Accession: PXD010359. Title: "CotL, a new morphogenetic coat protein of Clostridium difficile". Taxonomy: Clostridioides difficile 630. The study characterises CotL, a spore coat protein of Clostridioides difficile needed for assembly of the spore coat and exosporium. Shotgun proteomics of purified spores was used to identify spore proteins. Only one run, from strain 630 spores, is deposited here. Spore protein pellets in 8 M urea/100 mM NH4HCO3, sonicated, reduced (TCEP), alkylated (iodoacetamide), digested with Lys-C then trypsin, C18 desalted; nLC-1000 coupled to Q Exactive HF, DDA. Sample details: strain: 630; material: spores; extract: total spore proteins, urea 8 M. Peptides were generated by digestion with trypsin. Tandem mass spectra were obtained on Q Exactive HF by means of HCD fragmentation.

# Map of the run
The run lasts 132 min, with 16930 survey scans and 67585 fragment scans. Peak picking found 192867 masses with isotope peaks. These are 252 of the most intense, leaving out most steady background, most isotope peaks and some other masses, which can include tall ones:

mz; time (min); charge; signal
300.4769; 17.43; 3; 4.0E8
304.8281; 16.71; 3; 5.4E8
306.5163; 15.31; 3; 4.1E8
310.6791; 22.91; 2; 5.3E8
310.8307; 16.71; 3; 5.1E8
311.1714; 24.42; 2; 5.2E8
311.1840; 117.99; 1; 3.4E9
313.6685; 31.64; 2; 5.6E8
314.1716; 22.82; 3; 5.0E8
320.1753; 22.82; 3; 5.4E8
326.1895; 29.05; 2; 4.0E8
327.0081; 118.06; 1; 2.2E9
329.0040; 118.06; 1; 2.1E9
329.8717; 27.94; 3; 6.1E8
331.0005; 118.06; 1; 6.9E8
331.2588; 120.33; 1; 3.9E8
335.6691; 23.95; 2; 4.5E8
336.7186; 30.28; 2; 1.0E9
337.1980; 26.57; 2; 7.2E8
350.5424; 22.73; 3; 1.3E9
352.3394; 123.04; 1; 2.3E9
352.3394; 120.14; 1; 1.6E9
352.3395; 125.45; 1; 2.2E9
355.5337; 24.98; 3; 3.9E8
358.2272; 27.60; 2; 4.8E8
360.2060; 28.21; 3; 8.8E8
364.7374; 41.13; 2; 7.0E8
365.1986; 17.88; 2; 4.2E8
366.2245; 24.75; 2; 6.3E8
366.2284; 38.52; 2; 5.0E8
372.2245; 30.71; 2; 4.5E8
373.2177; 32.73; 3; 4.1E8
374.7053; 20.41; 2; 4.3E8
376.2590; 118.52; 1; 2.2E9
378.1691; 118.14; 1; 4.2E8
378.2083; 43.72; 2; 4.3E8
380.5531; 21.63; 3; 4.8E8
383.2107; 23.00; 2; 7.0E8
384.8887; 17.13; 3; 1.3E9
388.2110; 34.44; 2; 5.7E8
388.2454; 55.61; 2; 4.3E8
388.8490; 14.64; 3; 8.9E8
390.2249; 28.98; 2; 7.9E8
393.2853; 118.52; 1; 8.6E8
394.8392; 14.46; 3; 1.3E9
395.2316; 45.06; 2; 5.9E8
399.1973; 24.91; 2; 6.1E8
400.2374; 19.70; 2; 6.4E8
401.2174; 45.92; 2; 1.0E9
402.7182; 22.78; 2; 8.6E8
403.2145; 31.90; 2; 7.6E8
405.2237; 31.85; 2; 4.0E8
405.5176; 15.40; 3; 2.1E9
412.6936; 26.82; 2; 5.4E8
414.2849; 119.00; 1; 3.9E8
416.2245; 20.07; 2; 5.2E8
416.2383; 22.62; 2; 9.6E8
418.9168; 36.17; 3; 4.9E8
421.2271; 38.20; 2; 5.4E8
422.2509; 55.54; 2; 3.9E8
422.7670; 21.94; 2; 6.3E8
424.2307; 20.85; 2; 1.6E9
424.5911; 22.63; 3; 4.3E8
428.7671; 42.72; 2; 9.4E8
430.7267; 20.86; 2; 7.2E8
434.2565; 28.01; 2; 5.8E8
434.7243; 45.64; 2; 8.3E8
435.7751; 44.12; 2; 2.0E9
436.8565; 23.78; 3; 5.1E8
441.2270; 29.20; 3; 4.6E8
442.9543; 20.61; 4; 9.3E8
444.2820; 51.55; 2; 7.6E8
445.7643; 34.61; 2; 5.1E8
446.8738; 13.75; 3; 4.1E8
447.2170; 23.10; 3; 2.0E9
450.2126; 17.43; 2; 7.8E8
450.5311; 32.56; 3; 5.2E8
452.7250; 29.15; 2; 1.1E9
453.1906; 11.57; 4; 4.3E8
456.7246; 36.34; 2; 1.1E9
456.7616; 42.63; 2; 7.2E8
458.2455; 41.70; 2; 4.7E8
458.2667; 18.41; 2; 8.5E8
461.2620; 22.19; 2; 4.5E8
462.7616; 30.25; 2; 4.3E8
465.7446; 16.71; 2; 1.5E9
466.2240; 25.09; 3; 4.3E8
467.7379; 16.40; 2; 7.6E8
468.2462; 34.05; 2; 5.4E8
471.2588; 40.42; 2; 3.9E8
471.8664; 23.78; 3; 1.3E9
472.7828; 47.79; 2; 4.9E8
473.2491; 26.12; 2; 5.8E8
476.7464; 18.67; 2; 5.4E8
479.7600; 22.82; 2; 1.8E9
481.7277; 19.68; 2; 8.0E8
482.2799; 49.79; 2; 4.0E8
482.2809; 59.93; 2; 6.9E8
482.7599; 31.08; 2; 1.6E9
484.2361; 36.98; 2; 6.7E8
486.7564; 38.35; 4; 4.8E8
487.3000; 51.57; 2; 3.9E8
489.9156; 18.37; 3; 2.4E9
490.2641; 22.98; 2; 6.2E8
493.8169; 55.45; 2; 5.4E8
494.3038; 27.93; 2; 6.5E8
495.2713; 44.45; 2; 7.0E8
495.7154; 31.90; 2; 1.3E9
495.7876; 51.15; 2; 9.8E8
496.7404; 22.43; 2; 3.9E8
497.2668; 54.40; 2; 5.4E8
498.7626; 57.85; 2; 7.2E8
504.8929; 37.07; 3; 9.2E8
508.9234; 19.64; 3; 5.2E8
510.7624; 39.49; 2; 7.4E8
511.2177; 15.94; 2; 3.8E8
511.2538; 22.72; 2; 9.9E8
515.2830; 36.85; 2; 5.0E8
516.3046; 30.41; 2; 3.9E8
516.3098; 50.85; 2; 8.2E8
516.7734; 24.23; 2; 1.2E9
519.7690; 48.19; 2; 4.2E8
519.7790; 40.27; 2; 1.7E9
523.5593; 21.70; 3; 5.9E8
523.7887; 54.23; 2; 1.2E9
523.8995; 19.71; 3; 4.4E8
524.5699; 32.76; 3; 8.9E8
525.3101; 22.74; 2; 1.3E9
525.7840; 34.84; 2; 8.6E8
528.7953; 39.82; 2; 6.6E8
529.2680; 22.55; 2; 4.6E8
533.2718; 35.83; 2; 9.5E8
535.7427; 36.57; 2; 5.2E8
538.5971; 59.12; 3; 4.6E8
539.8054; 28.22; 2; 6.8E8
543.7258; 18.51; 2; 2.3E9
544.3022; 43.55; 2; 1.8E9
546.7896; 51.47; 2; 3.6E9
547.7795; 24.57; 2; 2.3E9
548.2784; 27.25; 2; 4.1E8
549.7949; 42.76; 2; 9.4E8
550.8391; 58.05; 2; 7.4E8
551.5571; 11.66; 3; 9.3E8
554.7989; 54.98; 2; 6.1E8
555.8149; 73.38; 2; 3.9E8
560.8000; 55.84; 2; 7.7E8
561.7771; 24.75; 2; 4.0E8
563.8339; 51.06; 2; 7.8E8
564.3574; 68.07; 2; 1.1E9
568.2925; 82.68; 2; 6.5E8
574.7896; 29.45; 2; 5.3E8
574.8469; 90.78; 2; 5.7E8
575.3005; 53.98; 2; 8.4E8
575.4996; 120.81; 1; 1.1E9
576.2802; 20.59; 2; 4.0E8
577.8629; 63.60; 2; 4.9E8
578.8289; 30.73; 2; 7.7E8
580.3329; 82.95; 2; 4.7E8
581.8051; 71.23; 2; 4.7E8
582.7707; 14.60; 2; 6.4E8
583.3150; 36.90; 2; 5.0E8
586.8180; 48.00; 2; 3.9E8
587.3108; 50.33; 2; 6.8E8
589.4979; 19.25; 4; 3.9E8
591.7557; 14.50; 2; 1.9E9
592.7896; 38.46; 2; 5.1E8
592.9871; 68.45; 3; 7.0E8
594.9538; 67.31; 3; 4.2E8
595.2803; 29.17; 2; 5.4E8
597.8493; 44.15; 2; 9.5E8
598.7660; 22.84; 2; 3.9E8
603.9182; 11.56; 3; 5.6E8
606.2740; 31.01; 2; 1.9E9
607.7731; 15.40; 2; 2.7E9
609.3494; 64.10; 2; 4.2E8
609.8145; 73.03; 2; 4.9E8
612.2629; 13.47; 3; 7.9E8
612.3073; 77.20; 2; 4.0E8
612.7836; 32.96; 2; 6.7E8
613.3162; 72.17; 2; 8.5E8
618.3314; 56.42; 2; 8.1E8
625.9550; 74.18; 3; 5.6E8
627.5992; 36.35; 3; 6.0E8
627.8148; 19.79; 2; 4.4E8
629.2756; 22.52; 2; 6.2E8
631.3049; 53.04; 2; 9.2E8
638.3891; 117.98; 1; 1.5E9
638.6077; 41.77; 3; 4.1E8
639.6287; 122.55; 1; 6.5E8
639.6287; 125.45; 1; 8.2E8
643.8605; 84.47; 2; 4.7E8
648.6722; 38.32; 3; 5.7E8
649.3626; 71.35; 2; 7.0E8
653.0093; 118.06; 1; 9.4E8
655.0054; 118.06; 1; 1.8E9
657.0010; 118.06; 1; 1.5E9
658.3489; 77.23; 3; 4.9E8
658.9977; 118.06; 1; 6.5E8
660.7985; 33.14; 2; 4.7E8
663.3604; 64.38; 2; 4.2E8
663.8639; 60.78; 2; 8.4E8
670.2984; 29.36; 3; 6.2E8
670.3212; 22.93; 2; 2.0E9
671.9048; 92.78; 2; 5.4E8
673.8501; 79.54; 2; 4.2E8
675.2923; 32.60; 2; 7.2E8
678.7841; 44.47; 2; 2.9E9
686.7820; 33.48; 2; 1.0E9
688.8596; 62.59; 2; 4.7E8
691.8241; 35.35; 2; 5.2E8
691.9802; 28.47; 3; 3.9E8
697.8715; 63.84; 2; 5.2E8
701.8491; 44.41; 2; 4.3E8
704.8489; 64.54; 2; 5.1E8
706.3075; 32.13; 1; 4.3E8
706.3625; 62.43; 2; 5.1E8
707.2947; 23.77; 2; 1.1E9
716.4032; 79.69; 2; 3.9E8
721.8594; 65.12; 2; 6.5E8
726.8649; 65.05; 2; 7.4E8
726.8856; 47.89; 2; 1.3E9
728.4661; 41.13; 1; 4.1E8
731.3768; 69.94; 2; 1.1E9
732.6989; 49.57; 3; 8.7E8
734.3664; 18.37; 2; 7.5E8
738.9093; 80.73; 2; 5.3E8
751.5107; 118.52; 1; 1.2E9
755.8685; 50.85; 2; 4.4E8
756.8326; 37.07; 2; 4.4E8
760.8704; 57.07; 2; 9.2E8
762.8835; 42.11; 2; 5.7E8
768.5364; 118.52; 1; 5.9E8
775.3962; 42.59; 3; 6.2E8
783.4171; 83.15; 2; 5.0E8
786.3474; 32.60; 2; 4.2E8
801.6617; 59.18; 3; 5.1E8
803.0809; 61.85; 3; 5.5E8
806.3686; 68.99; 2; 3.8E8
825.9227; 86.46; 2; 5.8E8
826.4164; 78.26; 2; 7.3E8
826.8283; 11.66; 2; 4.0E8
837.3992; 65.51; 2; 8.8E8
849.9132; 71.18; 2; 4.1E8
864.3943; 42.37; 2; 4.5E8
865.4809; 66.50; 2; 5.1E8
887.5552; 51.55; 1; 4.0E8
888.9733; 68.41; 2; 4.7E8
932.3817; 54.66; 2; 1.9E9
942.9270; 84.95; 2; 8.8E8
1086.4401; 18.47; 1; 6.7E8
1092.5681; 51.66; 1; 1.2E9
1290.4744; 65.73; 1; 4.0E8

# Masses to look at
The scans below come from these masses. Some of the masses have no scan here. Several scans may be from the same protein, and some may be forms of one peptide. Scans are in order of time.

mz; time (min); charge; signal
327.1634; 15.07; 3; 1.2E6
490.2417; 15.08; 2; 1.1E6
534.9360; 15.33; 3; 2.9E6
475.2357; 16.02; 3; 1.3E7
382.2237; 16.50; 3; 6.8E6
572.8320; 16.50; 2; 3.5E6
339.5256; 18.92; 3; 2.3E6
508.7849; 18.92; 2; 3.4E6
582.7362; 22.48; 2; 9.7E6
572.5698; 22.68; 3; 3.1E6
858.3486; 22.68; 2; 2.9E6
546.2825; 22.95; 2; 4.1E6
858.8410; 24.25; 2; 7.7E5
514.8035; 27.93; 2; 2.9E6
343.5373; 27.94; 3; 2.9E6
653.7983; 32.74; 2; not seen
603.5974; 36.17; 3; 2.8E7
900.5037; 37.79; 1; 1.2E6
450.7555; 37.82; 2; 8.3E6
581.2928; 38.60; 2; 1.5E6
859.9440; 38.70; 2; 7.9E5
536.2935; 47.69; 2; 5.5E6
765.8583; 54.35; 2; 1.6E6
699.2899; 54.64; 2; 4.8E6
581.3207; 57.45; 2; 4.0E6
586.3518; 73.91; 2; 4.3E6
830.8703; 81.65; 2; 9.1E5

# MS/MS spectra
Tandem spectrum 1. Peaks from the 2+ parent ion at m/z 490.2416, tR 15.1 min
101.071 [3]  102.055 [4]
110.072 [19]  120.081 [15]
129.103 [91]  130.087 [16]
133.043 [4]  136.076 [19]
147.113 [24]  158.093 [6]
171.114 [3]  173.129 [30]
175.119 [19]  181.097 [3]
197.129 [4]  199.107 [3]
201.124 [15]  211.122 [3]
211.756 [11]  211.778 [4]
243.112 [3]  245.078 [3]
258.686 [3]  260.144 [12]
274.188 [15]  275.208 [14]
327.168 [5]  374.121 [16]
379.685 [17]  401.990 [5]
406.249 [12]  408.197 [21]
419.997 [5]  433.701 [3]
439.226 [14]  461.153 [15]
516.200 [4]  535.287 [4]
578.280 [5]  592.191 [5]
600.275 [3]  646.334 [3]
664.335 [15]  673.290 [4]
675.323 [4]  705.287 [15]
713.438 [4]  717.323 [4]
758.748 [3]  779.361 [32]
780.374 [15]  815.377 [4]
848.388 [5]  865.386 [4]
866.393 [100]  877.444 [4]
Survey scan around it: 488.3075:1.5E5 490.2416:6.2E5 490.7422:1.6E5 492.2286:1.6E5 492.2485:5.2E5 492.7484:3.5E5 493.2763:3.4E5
Interpretation: ISDEEMKK [near certain]
Fragment ions: imm(E) (102.055), y1-H2O (129.103), y1-NH3 (130.087), y1 (147.113), a2 (173.129), b2 (201.124), int DE (245.078), int MK (260.144), y2 (275.208), int DEE (374.121), y3 (406.249), y7(2+) (433.701), int SDEE (461.153), y4 (535.287), y5 (664.335), y6 (779.361), y7-H2O (848.388), y7 (866.393)

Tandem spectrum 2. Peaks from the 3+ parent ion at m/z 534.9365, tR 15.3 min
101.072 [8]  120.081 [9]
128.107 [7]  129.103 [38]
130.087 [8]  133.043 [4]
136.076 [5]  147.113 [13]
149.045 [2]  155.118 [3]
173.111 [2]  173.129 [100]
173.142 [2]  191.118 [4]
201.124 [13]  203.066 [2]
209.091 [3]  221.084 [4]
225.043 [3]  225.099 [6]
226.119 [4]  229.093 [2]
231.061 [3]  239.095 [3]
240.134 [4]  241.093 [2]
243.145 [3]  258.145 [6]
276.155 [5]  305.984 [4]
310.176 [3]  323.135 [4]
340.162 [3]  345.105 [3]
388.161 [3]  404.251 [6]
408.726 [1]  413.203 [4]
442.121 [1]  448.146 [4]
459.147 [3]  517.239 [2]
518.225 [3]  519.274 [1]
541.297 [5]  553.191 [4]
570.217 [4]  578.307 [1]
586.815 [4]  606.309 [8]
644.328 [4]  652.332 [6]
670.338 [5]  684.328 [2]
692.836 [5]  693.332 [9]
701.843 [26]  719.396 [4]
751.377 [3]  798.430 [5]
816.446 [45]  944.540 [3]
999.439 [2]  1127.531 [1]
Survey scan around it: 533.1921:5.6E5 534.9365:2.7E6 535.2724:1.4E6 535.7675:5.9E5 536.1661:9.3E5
Interpretation: TVDDNNKPLSDKEK [near certain]
Fragment ions: y1-H2O (129.103), y1-NH3 (130.087), y1 (147.113), a2 (173.129), b2 (201.124), int SD (203.066), int NN (229.093), int DD (231.061), int NK (243.145), y2-H2O (258.145), y2 (276.155), int DDN (345.105), y3 (404.251), y7(2+) (408.726), int PLSD (413.203), int DDNN (459.147), y4 (519.274), int PLSDK (541.297), y10-NH3(2+) (578.307), y10(2+) (586.815), y5 (606.309), y11(2+) (644.328), int PLSDKE (670.338), y12-H2O(2+) (692.836), y12-NH3(2+) (693.332), y12(2+) (701.843), y6 (719.396), y13(2+) (751.377), y7-H2O (798.430), y7 (816.446), y8 (944.540)

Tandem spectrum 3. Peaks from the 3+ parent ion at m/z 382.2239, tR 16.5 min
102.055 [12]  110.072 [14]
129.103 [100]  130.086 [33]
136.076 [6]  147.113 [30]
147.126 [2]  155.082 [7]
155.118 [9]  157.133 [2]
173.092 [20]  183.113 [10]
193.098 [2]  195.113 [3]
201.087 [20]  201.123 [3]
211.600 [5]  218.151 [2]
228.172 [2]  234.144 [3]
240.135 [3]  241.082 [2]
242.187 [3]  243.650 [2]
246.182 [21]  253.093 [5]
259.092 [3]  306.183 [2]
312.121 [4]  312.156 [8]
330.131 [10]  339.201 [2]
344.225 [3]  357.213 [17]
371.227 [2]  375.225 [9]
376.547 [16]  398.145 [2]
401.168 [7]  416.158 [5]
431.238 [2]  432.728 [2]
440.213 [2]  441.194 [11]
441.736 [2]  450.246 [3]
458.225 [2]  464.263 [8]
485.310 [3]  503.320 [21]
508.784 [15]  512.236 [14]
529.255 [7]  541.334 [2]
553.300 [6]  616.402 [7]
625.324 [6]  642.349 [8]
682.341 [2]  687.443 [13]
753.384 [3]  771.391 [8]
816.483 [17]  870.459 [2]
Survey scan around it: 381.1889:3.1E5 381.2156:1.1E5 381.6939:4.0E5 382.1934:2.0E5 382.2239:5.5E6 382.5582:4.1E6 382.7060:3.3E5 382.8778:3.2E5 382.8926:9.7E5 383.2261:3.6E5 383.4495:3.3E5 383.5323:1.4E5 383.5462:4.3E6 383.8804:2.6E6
Interpretation: KAEEALKEVK [near certain]
Fragment ions: imm(E) (102.055), y1-H2O (129.103), y1-NH3 (130.086), y1 (147.113), int AE-CO (173.092), b2-NH3 (183.113), int AE (201.087), y2-H2O (228.172), int EE-H2O (241.082), int LK (242.187), y4-NH3(2+) (243.650), y2 (246.182), int EE (259.092), int AEE-H2O (312.121), b3-NH3 (312.156), int AEE (330.131), y6(2+) (344.225), y3-H2O (357.213), int LKE (371.227), y3 (375.225), parent-NH3(3+) (376.547), int AEEA (401.168), b4-H2O (440.213), b4-NH3 (441.194), b8-NH3(2+) (441.736), b8(2+) (450.246), b4 (458.225), y8-H2O(2+) (464.263), y4-H2O (485.310), y4 (503.320), y9(2+) (508.784), b5-NH3 (512.236), b5 (529.255), y5 (616.402), b6-NH3 (625.324), b6 (642.349), y6 (687.443), y7 (816.483)

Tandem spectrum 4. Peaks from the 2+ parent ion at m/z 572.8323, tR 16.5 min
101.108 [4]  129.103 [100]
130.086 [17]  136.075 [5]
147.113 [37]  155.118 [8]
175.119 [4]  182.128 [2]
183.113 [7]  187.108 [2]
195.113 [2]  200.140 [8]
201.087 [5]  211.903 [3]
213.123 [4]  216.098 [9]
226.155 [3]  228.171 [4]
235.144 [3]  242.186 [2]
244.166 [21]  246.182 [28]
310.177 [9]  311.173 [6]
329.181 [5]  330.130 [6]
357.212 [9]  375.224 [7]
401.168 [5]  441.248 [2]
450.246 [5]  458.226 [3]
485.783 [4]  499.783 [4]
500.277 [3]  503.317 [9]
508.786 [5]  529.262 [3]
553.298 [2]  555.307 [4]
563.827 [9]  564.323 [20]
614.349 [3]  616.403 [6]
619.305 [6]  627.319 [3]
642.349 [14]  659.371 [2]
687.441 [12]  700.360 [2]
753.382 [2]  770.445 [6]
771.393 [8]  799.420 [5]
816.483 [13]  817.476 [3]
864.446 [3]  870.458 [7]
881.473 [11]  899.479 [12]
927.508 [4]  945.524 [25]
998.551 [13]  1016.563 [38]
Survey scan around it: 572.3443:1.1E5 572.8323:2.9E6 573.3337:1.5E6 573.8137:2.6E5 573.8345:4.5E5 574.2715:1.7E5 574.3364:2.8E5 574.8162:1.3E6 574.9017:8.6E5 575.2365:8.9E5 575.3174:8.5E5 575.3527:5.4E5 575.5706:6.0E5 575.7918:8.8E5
Same neutral mass as scan 3, in a different charge state and at about the same time. Shared peaks include scan 3's y1, y2, y3, y4, y5, y6, y7 and y9(2+).
Interpretation: KAEEALKEVK [near certain]
Fragment ions: a1 (101.108), y1-H2O (129.103), y1-NH3 (130.086), y1 (147.113), b2-H2O (182.128), b2-NH3 (183.113), b2 (200.140), int AE (201.087), y2-H2O (228.171), int LK (242.186), y2 (246.182), b3-H2O (311.173), b3 (329.181), int AEE (330.130), y3-H2O (357.212), y3 (375.224), int AEEA (401.168), b8(2+) (450.246), b4 (458.226), b9(2+) (499.783), y9-NH3(2+) (500.277), y4 (503.317), y9(2+) (508.786), b5 (529.262), parent-H2O(2+) (563.827), parent-NH3(2+) (564.323), a6 (614.349), y5 (616.403), b6 (642.349), y6 (687.441), b7 (770.445), y7 (816.483), b8-H2O (881.473), b8 (899.479), y8-H2O (927.508), y8 (945.524), b9 (998.551), y9 (1016.563)

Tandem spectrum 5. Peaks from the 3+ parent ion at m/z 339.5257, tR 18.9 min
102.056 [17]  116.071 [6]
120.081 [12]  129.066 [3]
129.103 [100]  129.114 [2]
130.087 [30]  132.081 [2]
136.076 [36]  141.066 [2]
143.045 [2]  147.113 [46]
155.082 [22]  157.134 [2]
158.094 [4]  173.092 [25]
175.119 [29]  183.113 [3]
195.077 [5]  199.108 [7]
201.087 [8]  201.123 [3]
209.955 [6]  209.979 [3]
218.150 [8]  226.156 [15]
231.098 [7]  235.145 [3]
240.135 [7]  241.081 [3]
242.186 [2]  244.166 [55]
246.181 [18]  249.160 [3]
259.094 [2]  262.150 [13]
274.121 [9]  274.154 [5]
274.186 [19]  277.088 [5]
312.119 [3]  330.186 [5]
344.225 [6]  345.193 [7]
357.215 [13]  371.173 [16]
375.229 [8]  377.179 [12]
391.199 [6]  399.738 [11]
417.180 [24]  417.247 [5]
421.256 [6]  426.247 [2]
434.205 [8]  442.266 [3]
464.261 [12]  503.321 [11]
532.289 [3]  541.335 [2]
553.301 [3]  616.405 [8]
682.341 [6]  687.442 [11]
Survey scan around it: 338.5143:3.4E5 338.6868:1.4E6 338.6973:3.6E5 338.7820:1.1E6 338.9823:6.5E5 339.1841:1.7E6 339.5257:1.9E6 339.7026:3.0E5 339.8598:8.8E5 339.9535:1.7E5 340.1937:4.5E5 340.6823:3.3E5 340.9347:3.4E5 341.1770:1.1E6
Against scan 3, the neutral mass is about 128.09 Da lighter. Shared peaks include scan 3's y1, y2, y3, y4, y5, y6 and y6(2+).
Interpretation: AEEALKEVK [near certain]
Fragment ions: imm(E) (102.056), y1-H2O (129.103), y1-NH3 (130.087), y1 (147.113), a2 (173.092), b2 (201.087), y2 (246.181), b3-H2O (312.119), y6(2+) (344.225), y3-H2O (357.215), y3 (375.229), y7-H2O(2+) (399.738), int EALK (442.266), y8-H2O(2+) (464.261), y4 (503.321), y5 (616.405), y6 (687.442)

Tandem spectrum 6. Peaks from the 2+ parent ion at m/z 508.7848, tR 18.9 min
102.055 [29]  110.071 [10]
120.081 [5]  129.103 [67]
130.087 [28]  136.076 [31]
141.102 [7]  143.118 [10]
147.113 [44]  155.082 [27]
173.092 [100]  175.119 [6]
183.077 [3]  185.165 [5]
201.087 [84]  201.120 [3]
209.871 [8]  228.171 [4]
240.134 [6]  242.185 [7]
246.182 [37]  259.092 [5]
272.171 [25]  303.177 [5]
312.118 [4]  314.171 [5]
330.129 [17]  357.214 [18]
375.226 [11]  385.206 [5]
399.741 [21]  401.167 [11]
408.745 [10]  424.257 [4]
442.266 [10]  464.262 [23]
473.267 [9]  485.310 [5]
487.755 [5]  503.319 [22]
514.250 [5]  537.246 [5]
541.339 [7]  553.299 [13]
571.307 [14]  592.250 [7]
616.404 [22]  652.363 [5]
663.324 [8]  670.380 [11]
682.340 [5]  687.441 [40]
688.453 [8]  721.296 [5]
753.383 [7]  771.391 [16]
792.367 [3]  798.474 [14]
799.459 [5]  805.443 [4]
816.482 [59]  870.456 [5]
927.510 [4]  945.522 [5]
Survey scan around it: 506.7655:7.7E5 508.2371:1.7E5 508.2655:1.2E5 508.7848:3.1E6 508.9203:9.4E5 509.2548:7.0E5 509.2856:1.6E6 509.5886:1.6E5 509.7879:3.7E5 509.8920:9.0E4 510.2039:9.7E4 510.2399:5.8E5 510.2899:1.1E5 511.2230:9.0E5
Same neutral mass as scan 5, at another charge and at about the same time. The peaks in common include scan 5's b2, y1, y2, y3, y4, y5 and y6.
Interpretation: AEEALKEVK [near certain]
Fragment ions: imm(E) (102.055), y1-H2O (129.103), y1-NH3 (130.087), y1 (147.113), a2 (173.092), b2-H2O (183.077), b2 (201.087), y2-H2O (228.171), int LK (242.185), y2 (246.182), int EE (259.092), b3-H2O (312.118), int EAL (314.171), b3 (330.129), y3-H2O (357.214), y3 (375.226), y7-H2O(2+) (399.741), b4 (401.167), y7(2+) (408.745), int EALK (442.266), y8-H2O(2+) (464.262), y8(2+) (473.267), y4-H2O (485.310), y4 (503.319), b5 (514.250), y5 (616.404), y6 (687.441), b7-H2O (753.383), b7 (771.391), y7-H2O (798.474), y7-NH3 (799.459), y7 (816.482), b8 (870.456), y8-H2O (927.510), y8 (945.522)

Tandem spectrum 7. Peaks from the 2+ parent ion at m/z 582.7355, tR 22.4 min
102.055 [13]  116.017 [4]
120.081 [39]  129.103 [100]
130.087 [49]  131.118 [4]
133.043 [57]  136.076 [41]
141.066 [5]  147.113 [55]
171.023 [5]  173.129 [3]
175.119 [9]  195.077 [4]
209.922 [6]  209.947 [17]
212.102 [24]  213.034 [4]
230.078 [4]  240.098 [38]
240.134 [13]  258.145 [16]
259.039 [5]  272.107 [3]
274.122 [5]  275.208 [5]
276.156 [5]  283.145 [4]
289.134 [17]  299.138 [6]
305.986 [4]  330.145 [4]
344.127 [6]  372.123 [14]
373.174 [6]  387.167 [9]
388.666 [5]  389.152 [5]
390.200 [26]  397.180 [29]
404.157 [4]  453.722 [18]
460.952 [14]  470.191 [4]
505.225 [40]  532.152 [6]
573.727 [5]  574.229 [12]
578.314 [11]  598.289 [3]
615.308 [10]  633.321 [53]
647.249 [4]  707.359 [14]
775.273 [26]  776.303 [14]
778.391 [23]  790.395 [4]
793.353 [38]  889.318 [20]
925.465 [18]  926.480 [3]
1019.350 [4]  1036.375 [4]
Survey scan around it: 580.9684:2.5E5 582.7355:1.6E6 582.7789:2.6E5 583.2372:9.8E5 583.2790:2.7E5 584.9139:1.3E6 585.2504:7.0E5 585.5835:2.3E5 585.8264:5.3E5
Interpretation: C(+39.99)DLC(+57.02)KDNEK [likely]
Fragment ions: imm(E) (102.055), a1 (116.017), y1-H2O (129.103), y1-NH3 (130.087), imm(C(cam)) (133.043), y1 (147.113), int DN (230.078), y2-H2O (258.145), b2 (259.039), int LC(+57.02) (274.122), y2 (276.156), int C(+57.02)K (289.134), a3 (344.127), b3 (372.123), y3-NH3 (373.174), y6-NH3(2+) (388.666), int DLC(+57.02) (389.152), y3 (390.200), y6(2+) (397.180), y7(2+) (453.722), y4 (505.225), b4 (532.152), parent-H2O(2+) (573.727), parent-NH3(2+) (574.229), y5-H2O (615.308), y5 (633.321), b6 (775.273), y6 (793.353), b7 (889.318)

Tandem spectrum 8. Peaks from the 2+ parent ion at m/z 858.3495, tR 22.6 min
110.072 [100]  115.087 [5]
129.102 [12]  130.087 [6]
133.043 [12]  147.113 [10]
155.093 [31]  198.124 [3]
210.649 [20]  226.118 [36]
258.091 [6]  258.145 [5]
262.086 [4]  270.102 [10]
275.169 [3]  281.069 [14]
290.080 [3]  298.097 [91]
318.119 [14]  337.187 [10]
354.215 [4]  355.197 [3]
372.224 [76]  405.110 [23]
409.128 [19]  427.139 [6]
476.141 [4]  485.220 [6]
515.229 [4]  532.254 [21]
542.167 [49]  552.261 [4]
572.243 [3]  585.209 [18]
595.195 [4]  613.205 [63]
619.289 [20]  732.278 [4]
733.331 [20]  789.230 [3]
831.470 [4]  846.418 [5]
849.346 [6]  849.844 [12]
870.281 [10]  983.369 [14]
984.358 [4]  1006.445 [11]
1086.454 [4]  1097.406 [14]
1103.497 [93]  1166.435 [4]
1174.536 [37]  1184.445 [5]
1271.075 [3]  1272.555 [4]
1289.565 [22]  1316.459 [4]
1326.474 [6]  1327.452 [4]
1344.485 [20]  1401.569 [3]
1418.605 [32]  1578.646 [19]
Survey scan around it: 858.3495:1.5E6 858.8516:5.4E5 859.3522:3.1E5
Interpretation: HC(+57.02)EDAPC(+57.02)LNSC(+57.02)PQK [near certain]
Fragment ions: imm(H) (110.072), y1-H2O (129.102), y1-NH3 (130.087), imm(C(cam)) (133.043), y1 (147.113), int PQ-CO (198.124), int PQ (226.118), int PC(+57.02) (258.091), y2-NH3 (258.145), int C(+57.02)E-CO (262.086), a2 (270.102), y2 (275.169), int C(+57.02)E (290.080), b2 (298.097), y3-H2O (354.215), y3-NH3 (355.197), y3 (372.224), int C(+57.02)ED (405.110), b3-H2O (409.128), b3 (427.139), int C(+57.02)EDA (476.141), int PC(+57.02)LN (485.220), y4-NH3 (515.229), y4 (532.254), b4 (542.167), a5 (585.209), b5-H2O (595.195), b5 (613.205), y5 (619.289), int PC(+57.02)LNSC(+57.02) (732.278), y6 (733.331), y7 (846.418), parent-H2O(2+) (849.346), parent-NH3(2+) (849.844), b7 (870.281), b8 (983.369), y8 (1006.445), b9 (1097.406), y9 (1103.497), b10-H2O (1166.435), y10 (1174.536), b10 (1184.445), y11 (1289.565), b11-H2O (1326.474), b11-NH3 (1327.452), b11 (1344.485), y12-NH3 (1401.569), y12 (1418.605), y13 (1578.646)

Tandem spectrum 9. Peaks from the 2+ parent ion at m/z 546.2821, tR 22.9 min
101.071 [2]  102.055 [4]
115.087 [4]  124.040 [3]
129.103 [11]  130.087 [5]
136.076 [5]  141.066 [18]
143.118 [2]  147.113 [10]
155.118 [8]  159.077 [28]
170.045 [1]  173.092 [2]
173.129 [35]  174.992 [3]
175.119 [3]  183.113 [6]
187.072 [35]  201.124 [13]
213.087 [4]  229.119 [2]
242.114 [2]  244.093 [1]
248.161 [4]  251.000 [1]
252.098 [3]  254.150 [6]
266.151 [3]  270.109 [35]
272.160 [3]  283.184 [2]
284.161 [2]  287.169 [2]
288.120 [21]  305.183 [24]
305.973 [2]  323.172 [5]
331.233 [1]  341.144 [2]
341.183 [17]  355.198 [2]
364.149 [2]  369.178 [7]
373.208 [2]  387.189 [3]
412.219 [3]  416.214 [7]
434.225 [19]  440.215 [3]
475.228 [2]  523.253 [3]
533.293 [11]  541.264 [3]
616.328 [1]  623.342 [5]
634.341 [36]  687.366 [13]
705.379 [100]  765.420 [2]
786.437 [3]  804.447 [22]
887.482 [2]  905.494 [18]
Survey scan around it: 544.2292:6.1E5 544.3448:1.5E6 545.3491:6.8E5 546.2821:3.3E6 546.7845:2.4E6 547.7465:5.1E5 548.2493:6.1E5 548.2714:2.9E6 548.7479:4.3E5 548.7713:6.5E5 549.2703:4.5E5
Interpretation: GETVATVEGTK [near certain]
Fragment ions: imm(E) (102.055), y1-H2O (129.103), y1-NH3 (130.087), y1 (147.113), a2 (159.077), int AT (173.092), int TV-CO (173.129), int TV-H2O (183.113), b2 (187.072), int TV (201.124), int VE (229.119), y2 (248.161), int TVA-H2O (254.150), b3-H2O (270.109), int TVA (272.160), y3-H2O (287.169), b3 (288.120), y3 (305.183), b4-H2O (369.178), int TVAT (373.208), b4 (387.189), y4-H2O (416.214), y4 (434.225), b5-H2O (440.215), y5 (533.293), b6-H2O (541.264), y6-H2O (616.328), y6 (634.341), y7-H2O (687.366), y7 (705.379), y8-H2O (786.437), y8 (804.447), y9-H2O (887.482), y9 (905.494)

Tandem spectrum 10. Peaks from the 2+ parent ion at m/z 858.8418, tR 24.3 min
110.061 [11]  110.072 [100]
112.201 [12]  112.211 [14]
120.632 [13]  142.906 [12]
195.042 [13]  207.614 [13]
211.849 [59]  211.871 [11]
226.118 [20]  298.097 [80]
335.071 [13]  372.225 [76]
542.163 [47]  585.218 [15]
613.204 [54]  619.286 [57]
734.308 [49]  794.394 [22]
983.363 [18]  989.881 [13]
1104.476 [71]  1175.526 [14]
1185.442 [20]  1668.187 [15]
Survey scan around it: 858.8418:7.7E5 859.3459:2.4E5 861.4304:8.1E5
Compared with scan 8, the neutral mass is about 0.98 Da heavier. Recurring here: scan 8's b2, b4, b5, b8, y3 and y5. Shifted by that mass: that scan's b10 to 1185.442, y6 to 734.308, y9 to 1104.476, y10 to 1175.526.
Interpretation: HC(+57.02)EDAPC(+57.02)LN(+0.98)SC(+57.02)PQK [near certain]
Fragment ions: imm(H) (110.072), int PQ (226.118), b2 (298.097), y3 (372.225), b4 (542.163), b5 (613.204), y5 (619.286), y6 (734.308), b8 (983.363), y9 (1104.476), y10 (1175.526), b10 (1185.442)

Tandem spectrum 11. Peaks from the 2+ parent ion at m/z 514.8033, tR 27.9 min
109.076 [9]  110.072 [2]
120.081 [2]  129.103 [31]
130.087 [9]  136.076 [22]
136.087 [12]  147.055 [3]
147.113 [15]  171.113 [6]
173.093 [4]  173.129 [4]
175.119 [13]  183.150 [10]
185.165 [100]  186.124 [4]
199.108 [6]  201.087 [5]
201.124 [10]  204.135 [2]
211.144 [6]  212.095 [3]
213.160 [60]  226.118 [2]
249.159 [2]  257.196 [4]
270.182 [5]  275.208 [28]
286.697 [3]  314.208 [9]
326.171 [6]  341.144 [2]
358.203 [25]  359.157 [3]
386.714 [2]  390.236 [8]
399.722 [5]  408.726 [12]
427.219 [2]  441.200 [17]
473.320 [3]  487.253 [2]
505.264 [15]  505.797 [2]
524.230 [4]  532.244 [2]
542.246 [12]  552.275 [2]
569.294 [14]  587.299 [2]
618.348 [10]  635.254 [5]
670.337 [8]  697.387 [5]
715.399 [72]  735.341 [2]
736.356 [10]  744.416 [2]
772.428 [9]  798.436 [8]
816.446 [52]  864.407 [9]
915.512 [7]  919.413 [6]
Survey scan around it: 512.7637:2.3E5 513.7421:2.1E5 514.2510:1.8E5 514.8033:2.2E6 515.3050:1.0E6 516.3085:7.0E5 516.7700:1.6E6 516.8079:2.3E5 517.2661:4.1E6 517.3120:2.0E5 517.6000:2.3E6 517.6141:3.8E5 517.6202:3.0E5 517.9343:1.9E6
Interpretation: LVTPIDDKK [near certain]
Fragment ions: y1-H2O (129.103), y1-NH3 (130.087), y1 (147.113), int TP-CO (171.113), int VT-CO (173.129), int PI-CO (183.150), a2 (185.165), int TP (199.108), int VT (201.124), int PI (211.144), b2 (213.160), y2-H2O (257.196), y2 (275.208), b3 (314.208), int PID (326.171), y6(2+) (358.203), int DDK (359.157), y3 (390.236), y7-H2O(2+) (399.722), y7(2+) (408.726), int TPID (427.219), int PIDD (441.200), y4-H2O (487.253), y4 (505.264), parent-H2O(2+) (505.797), int PIDDK (569.294), y5 (618.348), y6-H2O (697.387), y6 (715.399), y7-H2O (798.436), y7 (816.446), y8 (915.512)

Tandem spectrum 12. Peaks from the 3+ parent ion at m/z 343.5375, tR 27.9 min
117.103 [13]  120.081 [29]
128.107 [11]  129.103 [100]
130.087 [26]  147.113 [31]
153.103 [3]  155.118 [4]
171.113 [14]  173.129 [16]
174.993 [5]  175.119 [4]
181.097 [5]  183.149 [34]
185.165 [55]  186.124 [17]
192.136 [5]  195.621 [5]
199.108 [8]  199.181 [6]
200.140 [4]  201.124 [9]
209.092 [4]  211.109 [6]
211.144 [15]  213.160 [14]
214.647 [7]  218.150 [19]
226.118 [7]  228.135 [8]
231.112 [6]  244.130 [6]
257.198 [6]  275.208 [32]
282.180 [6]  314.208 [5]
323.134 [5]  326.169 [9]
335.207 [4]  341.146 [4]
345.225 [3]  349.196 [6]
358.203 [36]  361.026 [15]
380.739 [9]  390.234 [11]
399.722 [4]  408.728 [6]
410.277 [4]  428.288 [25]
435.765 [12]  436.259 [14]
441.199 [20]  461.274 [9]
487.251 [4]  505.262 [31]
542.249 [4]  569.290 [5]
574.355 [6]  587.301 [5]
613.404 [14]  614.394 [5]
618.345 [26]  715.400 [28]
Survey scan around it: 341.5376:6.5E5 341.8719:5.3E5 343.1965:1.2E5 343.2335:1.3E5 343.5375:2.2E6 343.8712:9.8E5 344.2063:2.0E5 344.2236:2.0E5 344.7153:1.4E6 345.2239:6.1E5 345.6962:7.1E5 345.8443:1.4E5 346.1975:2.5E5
Same neutral mass as scan 11, at another charge and at about the same time. Shared peaks include scan 11's y1, y2, y3, y4, y5, y6, y6(2+) and y7(2+).
Interpretation: LVTPIDDKK [near certain]
Fragment ions: y1-H2O (129.103), y1-NH3 (130.087), y1 (147.113), a2 (185.165), y3(2+) (195.621), b2 (213.160), y4-H2O(2+) (244.130), y2-H2O (257.198), y2 (275.208), b3 (314.208), int PID (326.169), y6-H2O(2+) (349.196), y6(2+) (358.203), y3 (390.234), y7-H2O(2+) (399.722), y7(2+) (408.728), int PIDD (441.199), y4-H2O (487.251), y4 (505.262), int PIDDK (569.290), y5 (618.345), y6 (715.400)

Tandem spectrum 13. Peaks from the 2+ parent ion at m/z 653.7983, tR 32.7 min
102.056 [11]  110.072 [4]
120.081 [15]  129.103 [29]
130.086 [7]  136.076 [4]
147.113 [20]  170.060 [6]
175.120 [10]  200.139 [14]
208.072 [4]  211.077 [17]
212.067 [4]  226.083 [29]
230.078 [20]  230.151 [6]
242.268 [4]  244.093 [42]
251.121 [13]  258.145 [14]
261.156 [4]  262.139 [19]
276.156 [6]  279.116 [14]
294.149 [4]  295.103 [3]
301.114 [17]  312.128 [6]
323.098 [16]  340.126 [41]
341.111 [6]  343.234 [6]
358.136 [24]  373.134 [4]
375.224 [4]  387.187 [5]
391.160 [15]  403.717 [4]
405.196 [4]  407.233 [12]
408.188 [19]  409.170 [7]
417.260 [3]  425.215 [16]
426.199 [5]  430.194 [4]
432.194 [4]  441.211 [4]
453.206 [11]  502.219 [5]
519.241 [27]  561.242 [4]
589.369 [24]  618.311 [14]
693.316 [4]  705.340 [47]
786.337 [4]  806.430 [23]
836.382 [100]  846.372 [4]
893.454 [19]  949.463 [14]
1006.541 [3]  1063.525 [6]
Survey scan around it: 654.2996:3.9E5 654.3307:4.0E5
Interpretation: ENNIMSVNEEK [near certain]
Fragment ions: a1 (102.056), y1-H2O (129.103), y1-NH3 (130.086), y1 (147.113), b2-H2O (226.083), b2 (244.093), y2-H2O (258.145), y2 (276.156), b3-H2O (340.126), b3-NH3 (341.111), b3 (358.136), int NEE (373.134), y3-H2O (387.187), y3 (405.196), int SVNE (430.194), int MSVN (432.194), b4-H2O (453.206), y4-NH3 (502.219), y4 (519.241), y5 (618.311), y6 (705.340), y7 (836.382), y8 (949.463)

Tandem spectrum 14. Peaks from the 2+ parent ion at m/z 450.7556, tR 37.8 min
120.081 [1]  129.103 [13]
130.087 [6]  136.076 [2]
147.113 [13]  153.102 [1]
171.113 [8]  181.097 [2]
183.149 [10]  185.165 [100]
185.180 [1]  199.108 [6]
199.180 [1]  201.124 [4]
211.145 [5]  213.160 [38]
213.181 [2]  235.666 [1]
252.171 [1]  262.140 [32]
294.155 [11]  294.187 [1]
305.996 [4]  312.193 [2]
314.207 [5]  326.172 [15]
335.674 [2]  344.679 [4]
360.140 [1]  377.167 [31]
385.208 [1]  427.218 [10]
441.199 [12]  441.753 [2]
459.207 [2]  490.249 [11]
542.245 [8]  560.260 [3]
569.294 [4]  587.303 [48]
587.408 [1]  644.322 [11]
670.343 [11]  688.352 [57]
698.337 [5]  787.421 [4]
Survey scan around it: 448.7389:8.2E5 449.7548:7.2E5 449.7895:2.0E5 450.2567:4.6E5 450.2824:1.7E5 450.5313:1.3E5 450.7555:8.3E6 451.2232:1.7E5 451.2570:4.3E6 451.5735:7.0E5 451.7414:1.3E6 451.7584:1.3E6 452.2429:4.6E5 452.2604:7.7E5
Relative to scan 12, the neutral mass is about 128.09 Da lighter. Shared peaks include that scan's b2, b3 and y1. Moved by the same mass, divided by the ion's charge: that scan's y3 to 262.140 (y2 here), y4 to 377.167 (y3 here), y5 to 490.249 (y4 here), y6 to 587.303 (y5 here), y6(2+) to 294.155 (y5(2+) here).
Interpretation: LVTPIDDK [near certain]
Fragment ions: y1-H2O (129.103), y1-NH3 (130.087), y1 (147.113), int TP-CO (171.113), int TP-H2O (181.097), int PI-CO (183.149), a2 (185.165), int TP (199.108), int VT (201.124), int PI (211.145), b2 (213.160), y2 (262.140), y5(2+) (294.155), int TPI (312.193), b3 (314.207), int PID (326.172), y6-H2O(2+) (335.674), y6(2+) (344.679), y3-NH3 (360.140), y3 (377.167), y7-H2O(2+) (385.208), int TPID (427.218), int PIDD (441.199), parent-H2O(2+) (441.753), y4 (490.249), y5-H2O (569.294), y5 (587.303), y6-H2O (670.343), y6 (688.352), y7 (787.421)

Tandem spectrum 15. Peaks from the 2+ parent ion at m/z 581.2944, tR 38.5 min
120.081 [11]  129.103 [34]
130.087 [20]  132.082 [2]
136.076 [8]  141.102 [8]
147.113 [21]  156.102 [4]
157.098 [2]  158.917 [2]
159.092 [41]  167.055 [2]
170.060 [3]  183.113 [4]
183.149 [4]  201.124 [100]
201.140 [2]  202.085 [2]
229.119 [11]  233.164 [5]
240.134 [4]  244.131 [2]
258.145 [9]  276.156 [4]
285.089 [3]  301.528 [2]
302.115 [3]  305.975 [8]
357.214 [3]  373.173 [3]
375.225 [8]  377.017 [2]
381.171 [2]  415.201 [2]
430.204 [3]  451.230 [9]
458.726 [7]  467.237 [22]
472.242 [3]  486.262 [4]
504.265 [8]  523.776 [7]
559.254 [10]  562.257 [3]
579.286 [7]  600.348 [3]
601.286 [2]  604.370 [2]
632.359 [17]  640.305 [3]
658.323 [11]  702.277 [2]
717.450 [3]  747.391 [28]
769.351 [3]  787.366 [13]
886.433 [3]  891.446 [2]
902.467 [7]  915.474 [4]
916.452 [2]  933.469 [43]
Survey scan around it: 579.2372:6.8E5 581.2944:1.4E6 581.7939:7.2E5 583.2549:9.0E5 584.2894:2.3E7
Interpretation: DIWDKEVEK [near certain]
Fragment ions: y1-H2O (129.103), y1-NH3 (130.087), y1 (147.113), imm(W) (159.092), a2 (201.124), b2 (229.119), int DK (244.131), y2-H2O (258.145), y2 (276.156), int WD (302.115), y3-H2O (357.214), int DKE (373.173), y3 (375.225), b3 (415.201), y7-NH3(2+) (458.726), y7(2+) (467.237), int DKEV (472.242), y4-H2O (486.262), y4 (504.265), y8(2+) (523.776), int WDKE (559.254), y5 (632.359), b5-H2O (640.305), b5 (658.323), y6 (747.391), b6-H2O (769.351), b6 (787.366), b7 (886.433), y7-NH3 (916.452), y7 (933.469)

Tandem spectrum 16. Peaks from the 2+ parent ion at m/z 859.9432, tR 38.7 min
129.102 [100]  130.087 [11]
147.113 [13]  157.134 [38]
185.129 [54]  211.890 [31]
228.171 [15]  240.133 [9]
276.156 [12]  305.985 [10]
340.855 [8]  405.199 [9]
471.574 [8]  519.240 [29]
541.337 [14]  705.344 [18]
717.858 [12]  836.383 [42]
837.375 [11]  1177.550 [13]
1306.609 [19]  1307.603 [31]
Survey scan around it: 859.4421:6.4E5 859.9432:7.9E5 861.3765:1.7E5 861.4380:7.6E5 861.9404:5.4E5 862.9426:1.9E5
Interpretation: AIVKENNIMSVNEEK picked at isotope +1 [near certain]
Fragment ions: y1-H2O (129.102), y1-NH3 (130.087), y1 (147.113), a2 (157.134), b2 (185.129), int VK (228.171), y2 (276.156), y3 (405.199), y4 (519.240), b5 (541.337), y6 (705.344), y12(2+) (717.858), y7 (836.383), y10 (1177.550), y11 (1306.609), y11 isotope (1307.603)

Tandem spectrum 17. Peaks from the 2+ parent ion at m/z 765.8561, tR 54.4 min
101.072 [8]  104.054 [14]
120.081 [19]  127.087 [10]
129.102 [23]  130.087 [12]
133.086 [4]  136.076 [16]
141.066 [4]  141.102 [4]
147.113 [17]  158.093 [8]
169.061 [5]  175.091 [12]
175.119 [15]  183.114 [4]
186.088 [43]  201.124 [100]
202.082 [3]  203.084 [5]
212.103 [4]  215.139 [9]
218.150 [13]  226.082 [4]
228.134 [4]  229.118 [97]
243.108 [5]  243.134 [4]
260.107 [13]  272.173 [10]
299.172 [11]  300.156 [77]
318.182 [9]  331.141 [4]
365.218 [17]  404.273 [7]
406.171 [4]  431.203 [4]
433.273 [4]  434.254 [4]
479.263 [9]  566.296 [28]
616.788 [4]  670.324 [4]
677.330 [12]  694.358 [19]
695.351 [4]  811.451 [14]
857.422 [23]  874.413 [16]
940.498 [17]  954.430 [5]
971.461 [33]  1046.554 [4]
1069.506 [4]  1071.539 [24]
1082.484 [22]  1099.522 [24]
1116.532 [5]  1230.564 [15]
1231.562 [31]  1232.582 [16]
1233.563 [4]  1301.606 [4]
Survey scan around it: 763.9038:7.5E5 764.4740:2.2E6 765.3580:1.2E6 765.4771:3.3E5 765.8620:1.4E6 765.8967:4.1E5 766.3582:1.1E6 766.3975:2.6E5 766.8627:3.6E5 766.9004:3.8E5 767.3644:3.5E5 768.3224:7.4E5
Interpretation: DLAMQNYQSNFAK picked at isotope +1 [near certain]
Fragment ions: imm(Q) (101.072), imm(M) (104.054), imm(F) (120.081), y1-H2O (129.102), y1-NH3 (130.087), imm(Y) (136.076), y1 (147.113), int AM-CO (175.091), a2 (201.124), int SN (202.082), int AM (203.084), y2 (218.150), b2 (229.118), int QN (243.108), int MQ (260.107), b3 (300.156), y3 (365.218), int QNY (406.171), b4 (431.203), y4 (479.263), y5 (566.296), y6-NH3 (677.330), y6 (694.358), y7 (857.422), y8-NH3 (954.430), y8 (971.461), y9-NH3 (1082.484), y9 (1099.522), y10 (1230.564), y10 isotope (1231.562), y11 (1301.606)

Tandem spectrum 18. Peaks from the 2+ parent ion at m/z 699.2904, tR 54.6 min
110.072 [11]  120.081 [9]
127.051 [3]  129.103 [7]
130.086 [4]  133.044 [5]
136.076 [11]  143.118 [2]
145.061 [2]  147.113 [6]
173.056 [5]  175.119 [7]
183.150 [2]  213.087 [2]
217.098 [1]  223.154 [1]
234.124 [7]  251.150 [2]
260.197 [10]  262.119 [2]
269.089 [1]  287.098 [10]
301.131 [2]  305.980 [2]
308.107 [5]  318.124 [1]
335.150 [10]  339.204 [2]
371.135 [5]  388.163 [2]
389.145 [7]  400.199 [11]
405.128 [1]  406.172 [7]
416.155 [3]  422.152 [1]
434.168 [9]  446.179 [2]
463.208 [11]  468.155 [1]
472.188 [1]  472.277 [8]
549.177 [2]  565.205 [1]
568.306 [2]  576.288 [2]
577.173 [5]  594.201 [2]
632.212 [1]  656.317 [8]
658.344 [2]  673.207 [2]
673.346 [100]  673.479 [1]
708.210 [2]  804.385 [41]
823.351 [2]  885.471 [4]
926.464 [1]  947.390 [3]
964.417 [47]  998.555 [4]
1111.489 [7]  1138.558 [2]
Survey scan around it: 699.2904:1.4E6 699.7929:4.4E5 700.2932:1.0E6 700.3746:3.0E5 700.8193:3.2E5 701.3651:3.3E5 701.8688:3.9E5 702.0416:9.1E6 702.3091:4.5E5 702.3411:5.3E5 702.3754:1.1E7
Interpretation: GDNFC(+57.02)MPIQC(+57.02)R [near certain]
Fragment ions: imm(F) (120.081), imm(C(cam)) (133.044), a2 (145.061), b2 (173.056), y1 (175.119), int NF-CO (234.124), int NF (262.119), b3-H2O (269.089), b3 (287.098), int FC(+57.02) (308.107), y2-NH3 (318.124), y2 (335.150), int PIQ (339.204), a4 (406.172), b4-H2O (416.155), int NFC(+57.02) (422.152), b4 (434.168), y3-NH3 (446.179), y3 (463.208), y4 (576.288), b5-NH3 (577.173), b5 (594.201), y5-NH3 (656.317), y5 (673.346), b6-NH3 (708.210), y6 (804.385), y7-NH3 (947.390), y7 (964.417), y8 (1111.489)

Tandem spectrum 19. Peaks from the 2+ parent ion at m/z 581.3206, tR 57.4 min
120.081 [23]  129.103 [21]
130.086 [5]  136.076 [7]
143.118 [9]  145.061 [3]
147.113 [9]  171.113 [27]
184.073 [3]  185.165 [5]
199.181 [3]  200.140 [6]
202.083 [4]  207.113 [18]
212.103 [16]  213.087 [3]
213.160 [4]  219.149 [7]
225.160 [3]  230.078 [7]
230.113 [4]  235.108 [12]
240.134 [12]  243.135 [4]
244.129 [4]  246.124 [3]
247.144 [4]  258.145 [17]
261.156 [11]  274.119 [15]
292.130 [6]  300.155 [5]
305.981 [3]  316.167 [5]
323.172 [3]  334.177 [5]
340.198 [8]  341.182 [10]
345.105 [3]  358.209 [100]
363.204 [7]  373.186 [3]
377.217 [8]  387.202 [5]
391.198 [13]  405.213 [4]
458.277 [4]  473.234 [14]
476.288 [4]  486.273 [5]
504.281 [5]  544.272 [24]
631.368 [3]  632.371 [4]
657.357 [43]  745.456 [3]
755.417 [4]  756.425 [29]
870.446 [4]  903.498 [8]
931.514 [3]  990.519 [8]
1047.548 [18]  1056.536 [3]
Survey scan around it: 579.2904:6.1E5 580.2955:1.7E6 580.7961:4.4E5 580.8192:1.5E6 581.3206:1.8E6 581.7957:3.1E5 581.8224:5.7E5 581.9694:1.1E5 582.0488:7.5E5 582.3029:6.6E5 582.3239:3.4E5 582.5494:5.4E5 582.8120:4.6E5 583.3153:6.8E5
Interpretation: IGSFVIADPNK picked at isotope +1 [near certain]
Fragment ions: imm(F) (120.081), y1-H2O (129.103), y1-NH3 (130.086), a2 (143.118), int GS (145.061), y1 (147.113), b2 (171.113), int VI-CO (185.165), int SF-CO (207.113), int PN (212.103), int DP (213.087), int VI (213.160), int FV-CO (219.149), int SF (235.108), b3-H2O (240.134), y2-NH3 (244.129), int FV (247.144), b3 (258.145), y2 (261.156), int GSF-H2O (274.119), int GSF (292.130), int IAD (300.155), int SFV-H2O (316.167), int SFV (334.177), y3-H2O (340.198), y3-NH3 (341.182), y3 (358.209), a4 (377.217), b4-H2O (387.202), int GSFV (391.198), b4 (405.213), y4 (473.234), a5 (476.288), b5-H2O (486.273), b5 (504.281), y5 (544.272), y6 (657.357), y7 (756.425), y8 (903.498), y9 (990.519), y10 (1047.548)

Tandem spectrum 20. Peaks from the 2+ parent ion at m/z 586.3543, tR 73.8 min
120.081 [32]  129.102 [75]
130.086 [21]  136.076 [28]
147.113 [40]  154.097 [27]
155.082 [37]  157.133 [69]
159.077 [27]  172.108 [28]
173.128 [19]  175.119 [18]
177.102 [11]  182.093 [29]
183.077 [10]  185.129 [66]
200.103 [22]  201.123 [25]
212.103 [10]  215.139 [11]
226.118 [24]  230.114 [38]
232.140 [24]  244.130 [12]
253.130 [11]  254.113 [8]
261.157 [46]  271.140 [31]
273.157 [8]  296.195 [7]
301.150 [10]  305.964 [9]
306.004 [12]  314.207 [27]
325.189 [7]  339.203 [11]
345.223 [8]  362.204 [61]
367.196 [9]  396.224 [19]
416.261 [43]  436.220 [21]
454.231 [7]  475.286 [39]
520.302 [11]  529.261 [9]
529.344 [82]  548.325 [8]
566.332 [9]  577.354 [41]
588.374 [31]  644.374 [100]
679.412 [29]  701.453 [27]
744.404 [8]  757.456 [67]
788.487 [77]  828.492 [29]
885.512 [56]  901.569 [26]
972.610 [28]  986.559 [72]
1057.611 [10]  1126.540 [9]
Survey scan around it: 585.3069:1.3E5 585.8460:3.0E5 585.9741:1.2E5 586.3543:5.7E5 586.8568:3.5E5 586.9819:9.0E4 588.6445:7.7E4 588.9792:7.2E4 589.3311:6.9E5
Interpretation: QAALSLLLTNK [near certain]
Fragment ions: y1-H2O (129.102), y1-NH3 (130.086), y1 (147.113), a2 (172.108), b2-H2O (182.093), b2-NH3 (183.077), b2 (200.103), y2-NH3 (244.130), b3-H2O (253.130), b3-NH3 (254.113), y2 (261.157), b3 (271.140), int LSL-H2O (296.195), int LSL (314.207), y3 (362.204), b4-NH3 (367.196), b5-NH3 (454.231), y4 (475.286), b6-H2O (566.332), parent-H2O(2+) (577.354), y5 (588.374), b7-H2O (679.412), y6 (701.453), y7 (788.487), y8 (901.569), y9 (972.610)

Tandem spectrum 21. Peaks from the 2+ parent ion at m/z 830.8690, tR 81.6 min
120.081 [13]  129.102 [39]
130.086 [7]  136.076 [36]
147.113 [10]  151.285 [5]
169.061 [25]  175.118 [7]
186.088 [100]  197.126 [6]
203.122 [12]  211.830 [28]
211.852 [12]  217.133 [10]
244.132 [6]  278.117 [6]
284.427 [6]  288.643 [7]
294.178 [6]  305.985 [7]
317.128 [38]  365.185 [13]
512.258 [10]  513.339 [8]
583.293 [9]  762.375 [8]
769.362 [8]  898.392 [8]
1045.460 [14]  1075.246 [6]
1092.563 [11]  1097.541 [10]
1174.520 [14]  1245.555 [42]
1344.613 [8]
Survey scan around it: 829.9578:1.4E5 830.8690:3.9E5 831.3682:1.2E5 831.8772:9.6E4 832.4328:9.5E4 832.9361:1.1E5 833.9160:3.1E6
Interpretation: GQMVAEFEDAAFSMK [near certain]
Fragment ions: imm(F) (120.081), y1-H2O (129.102), y1-NH3 (130.086), y1 (147.113), b2-NH3 (169.061), b2 (186.088), b3 (317.128), y3 (365.185), y4 (512.258), y5 (583.293), y7 (769.362), y8 (898.392), y9 (1045.460), y10 (1174.520), y11 (1245.555), y12 (1344.613)

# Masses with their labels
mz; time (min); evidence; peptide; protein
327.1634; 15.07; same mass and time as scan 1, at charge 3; ISDEEMKK; prsA1
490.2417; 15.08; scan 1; ISDEEMKK; prsA1
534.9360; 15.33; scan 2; TVDDNNKPLSDKEK; prsA1
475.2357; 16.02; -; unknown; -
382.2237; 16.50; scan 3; KAEEALKEVK; prsA1
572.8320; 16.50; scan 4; KAEEALKEVK; prsA1
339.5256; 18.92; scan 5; AEEALKEVK; prsA1
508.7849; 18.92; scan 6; AEEALKEVK; prsA1
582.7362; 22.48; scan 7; C(+39.99)DLC(+57.02)KDNEK (uncertain); hydN2, if the peptide is right
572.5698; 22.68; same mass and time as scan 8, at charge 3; HC(+57.02)EDAPC(+57.02)LNSC(+57.02)PQK; hydN2
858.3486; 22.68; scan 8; HC(+57.02)EDAPC(+57.02)LNSC(+57.02)PQK; hydN2
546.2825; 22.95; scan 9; GETVATVEGTK; prsA1
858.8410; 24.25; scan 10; HC(+57.02)EDAPC(+57.02)LN(+0.98)SC(+57.02)PQK; hydN2
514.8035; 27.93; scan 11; LVTPIDDKK; hydN2
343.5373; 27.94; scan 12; LVTPIDDKK; hydN2
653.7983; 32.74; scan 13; ENNIMSVNEEK; hydN2
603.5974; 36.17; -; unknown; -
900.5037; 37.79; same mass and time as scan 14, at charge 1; LVTPIDDK; hydN2
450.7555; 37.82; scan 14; LVTPIDDK; hydN2
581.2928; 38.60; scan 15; DIWDKEVEK; prsA1
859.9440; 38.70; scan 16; AIVKENNIMSVNEEK picked at isotope +1; hydN2
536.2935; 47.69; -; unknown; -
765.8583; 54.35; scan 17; DLAMQNYQSNFAK picked at isotope +1; prsA1
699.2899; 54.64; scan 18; GDNFC(+57.02)MPIQC(+57.02)R; hydN2
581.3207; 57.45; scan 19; IGSFVIADPNK picked at isotope +1; hydN2
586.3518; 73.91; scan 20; QAALSLLLTNK; hydN2
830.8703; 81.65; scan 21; GQMVAEFEDAAFSMK; prsA1

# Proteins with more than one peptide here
- Scans 1, 2, 3, 4, 5, 6, 9, 15, 17 and 21: 8 peptides of Peptidylprolyl isomerase PrsA-like (prsA1, Q180Z8). These scans cover residues 25-35, 59-67, 143-155, 159-166, 189-202, 208-217 and 247-261 of its 331 residues.
- Scans 8, 10, 11, 12, 13, 14, 16, 18, 19 and 20: 8 peptides of Oxidoreductase, Fe-S subunit (hydN2, Q180F9). These scans cover residues 5-15, 56-95, 160-168 and 173-183 of its 183 residues. Scan 7 may belong here too.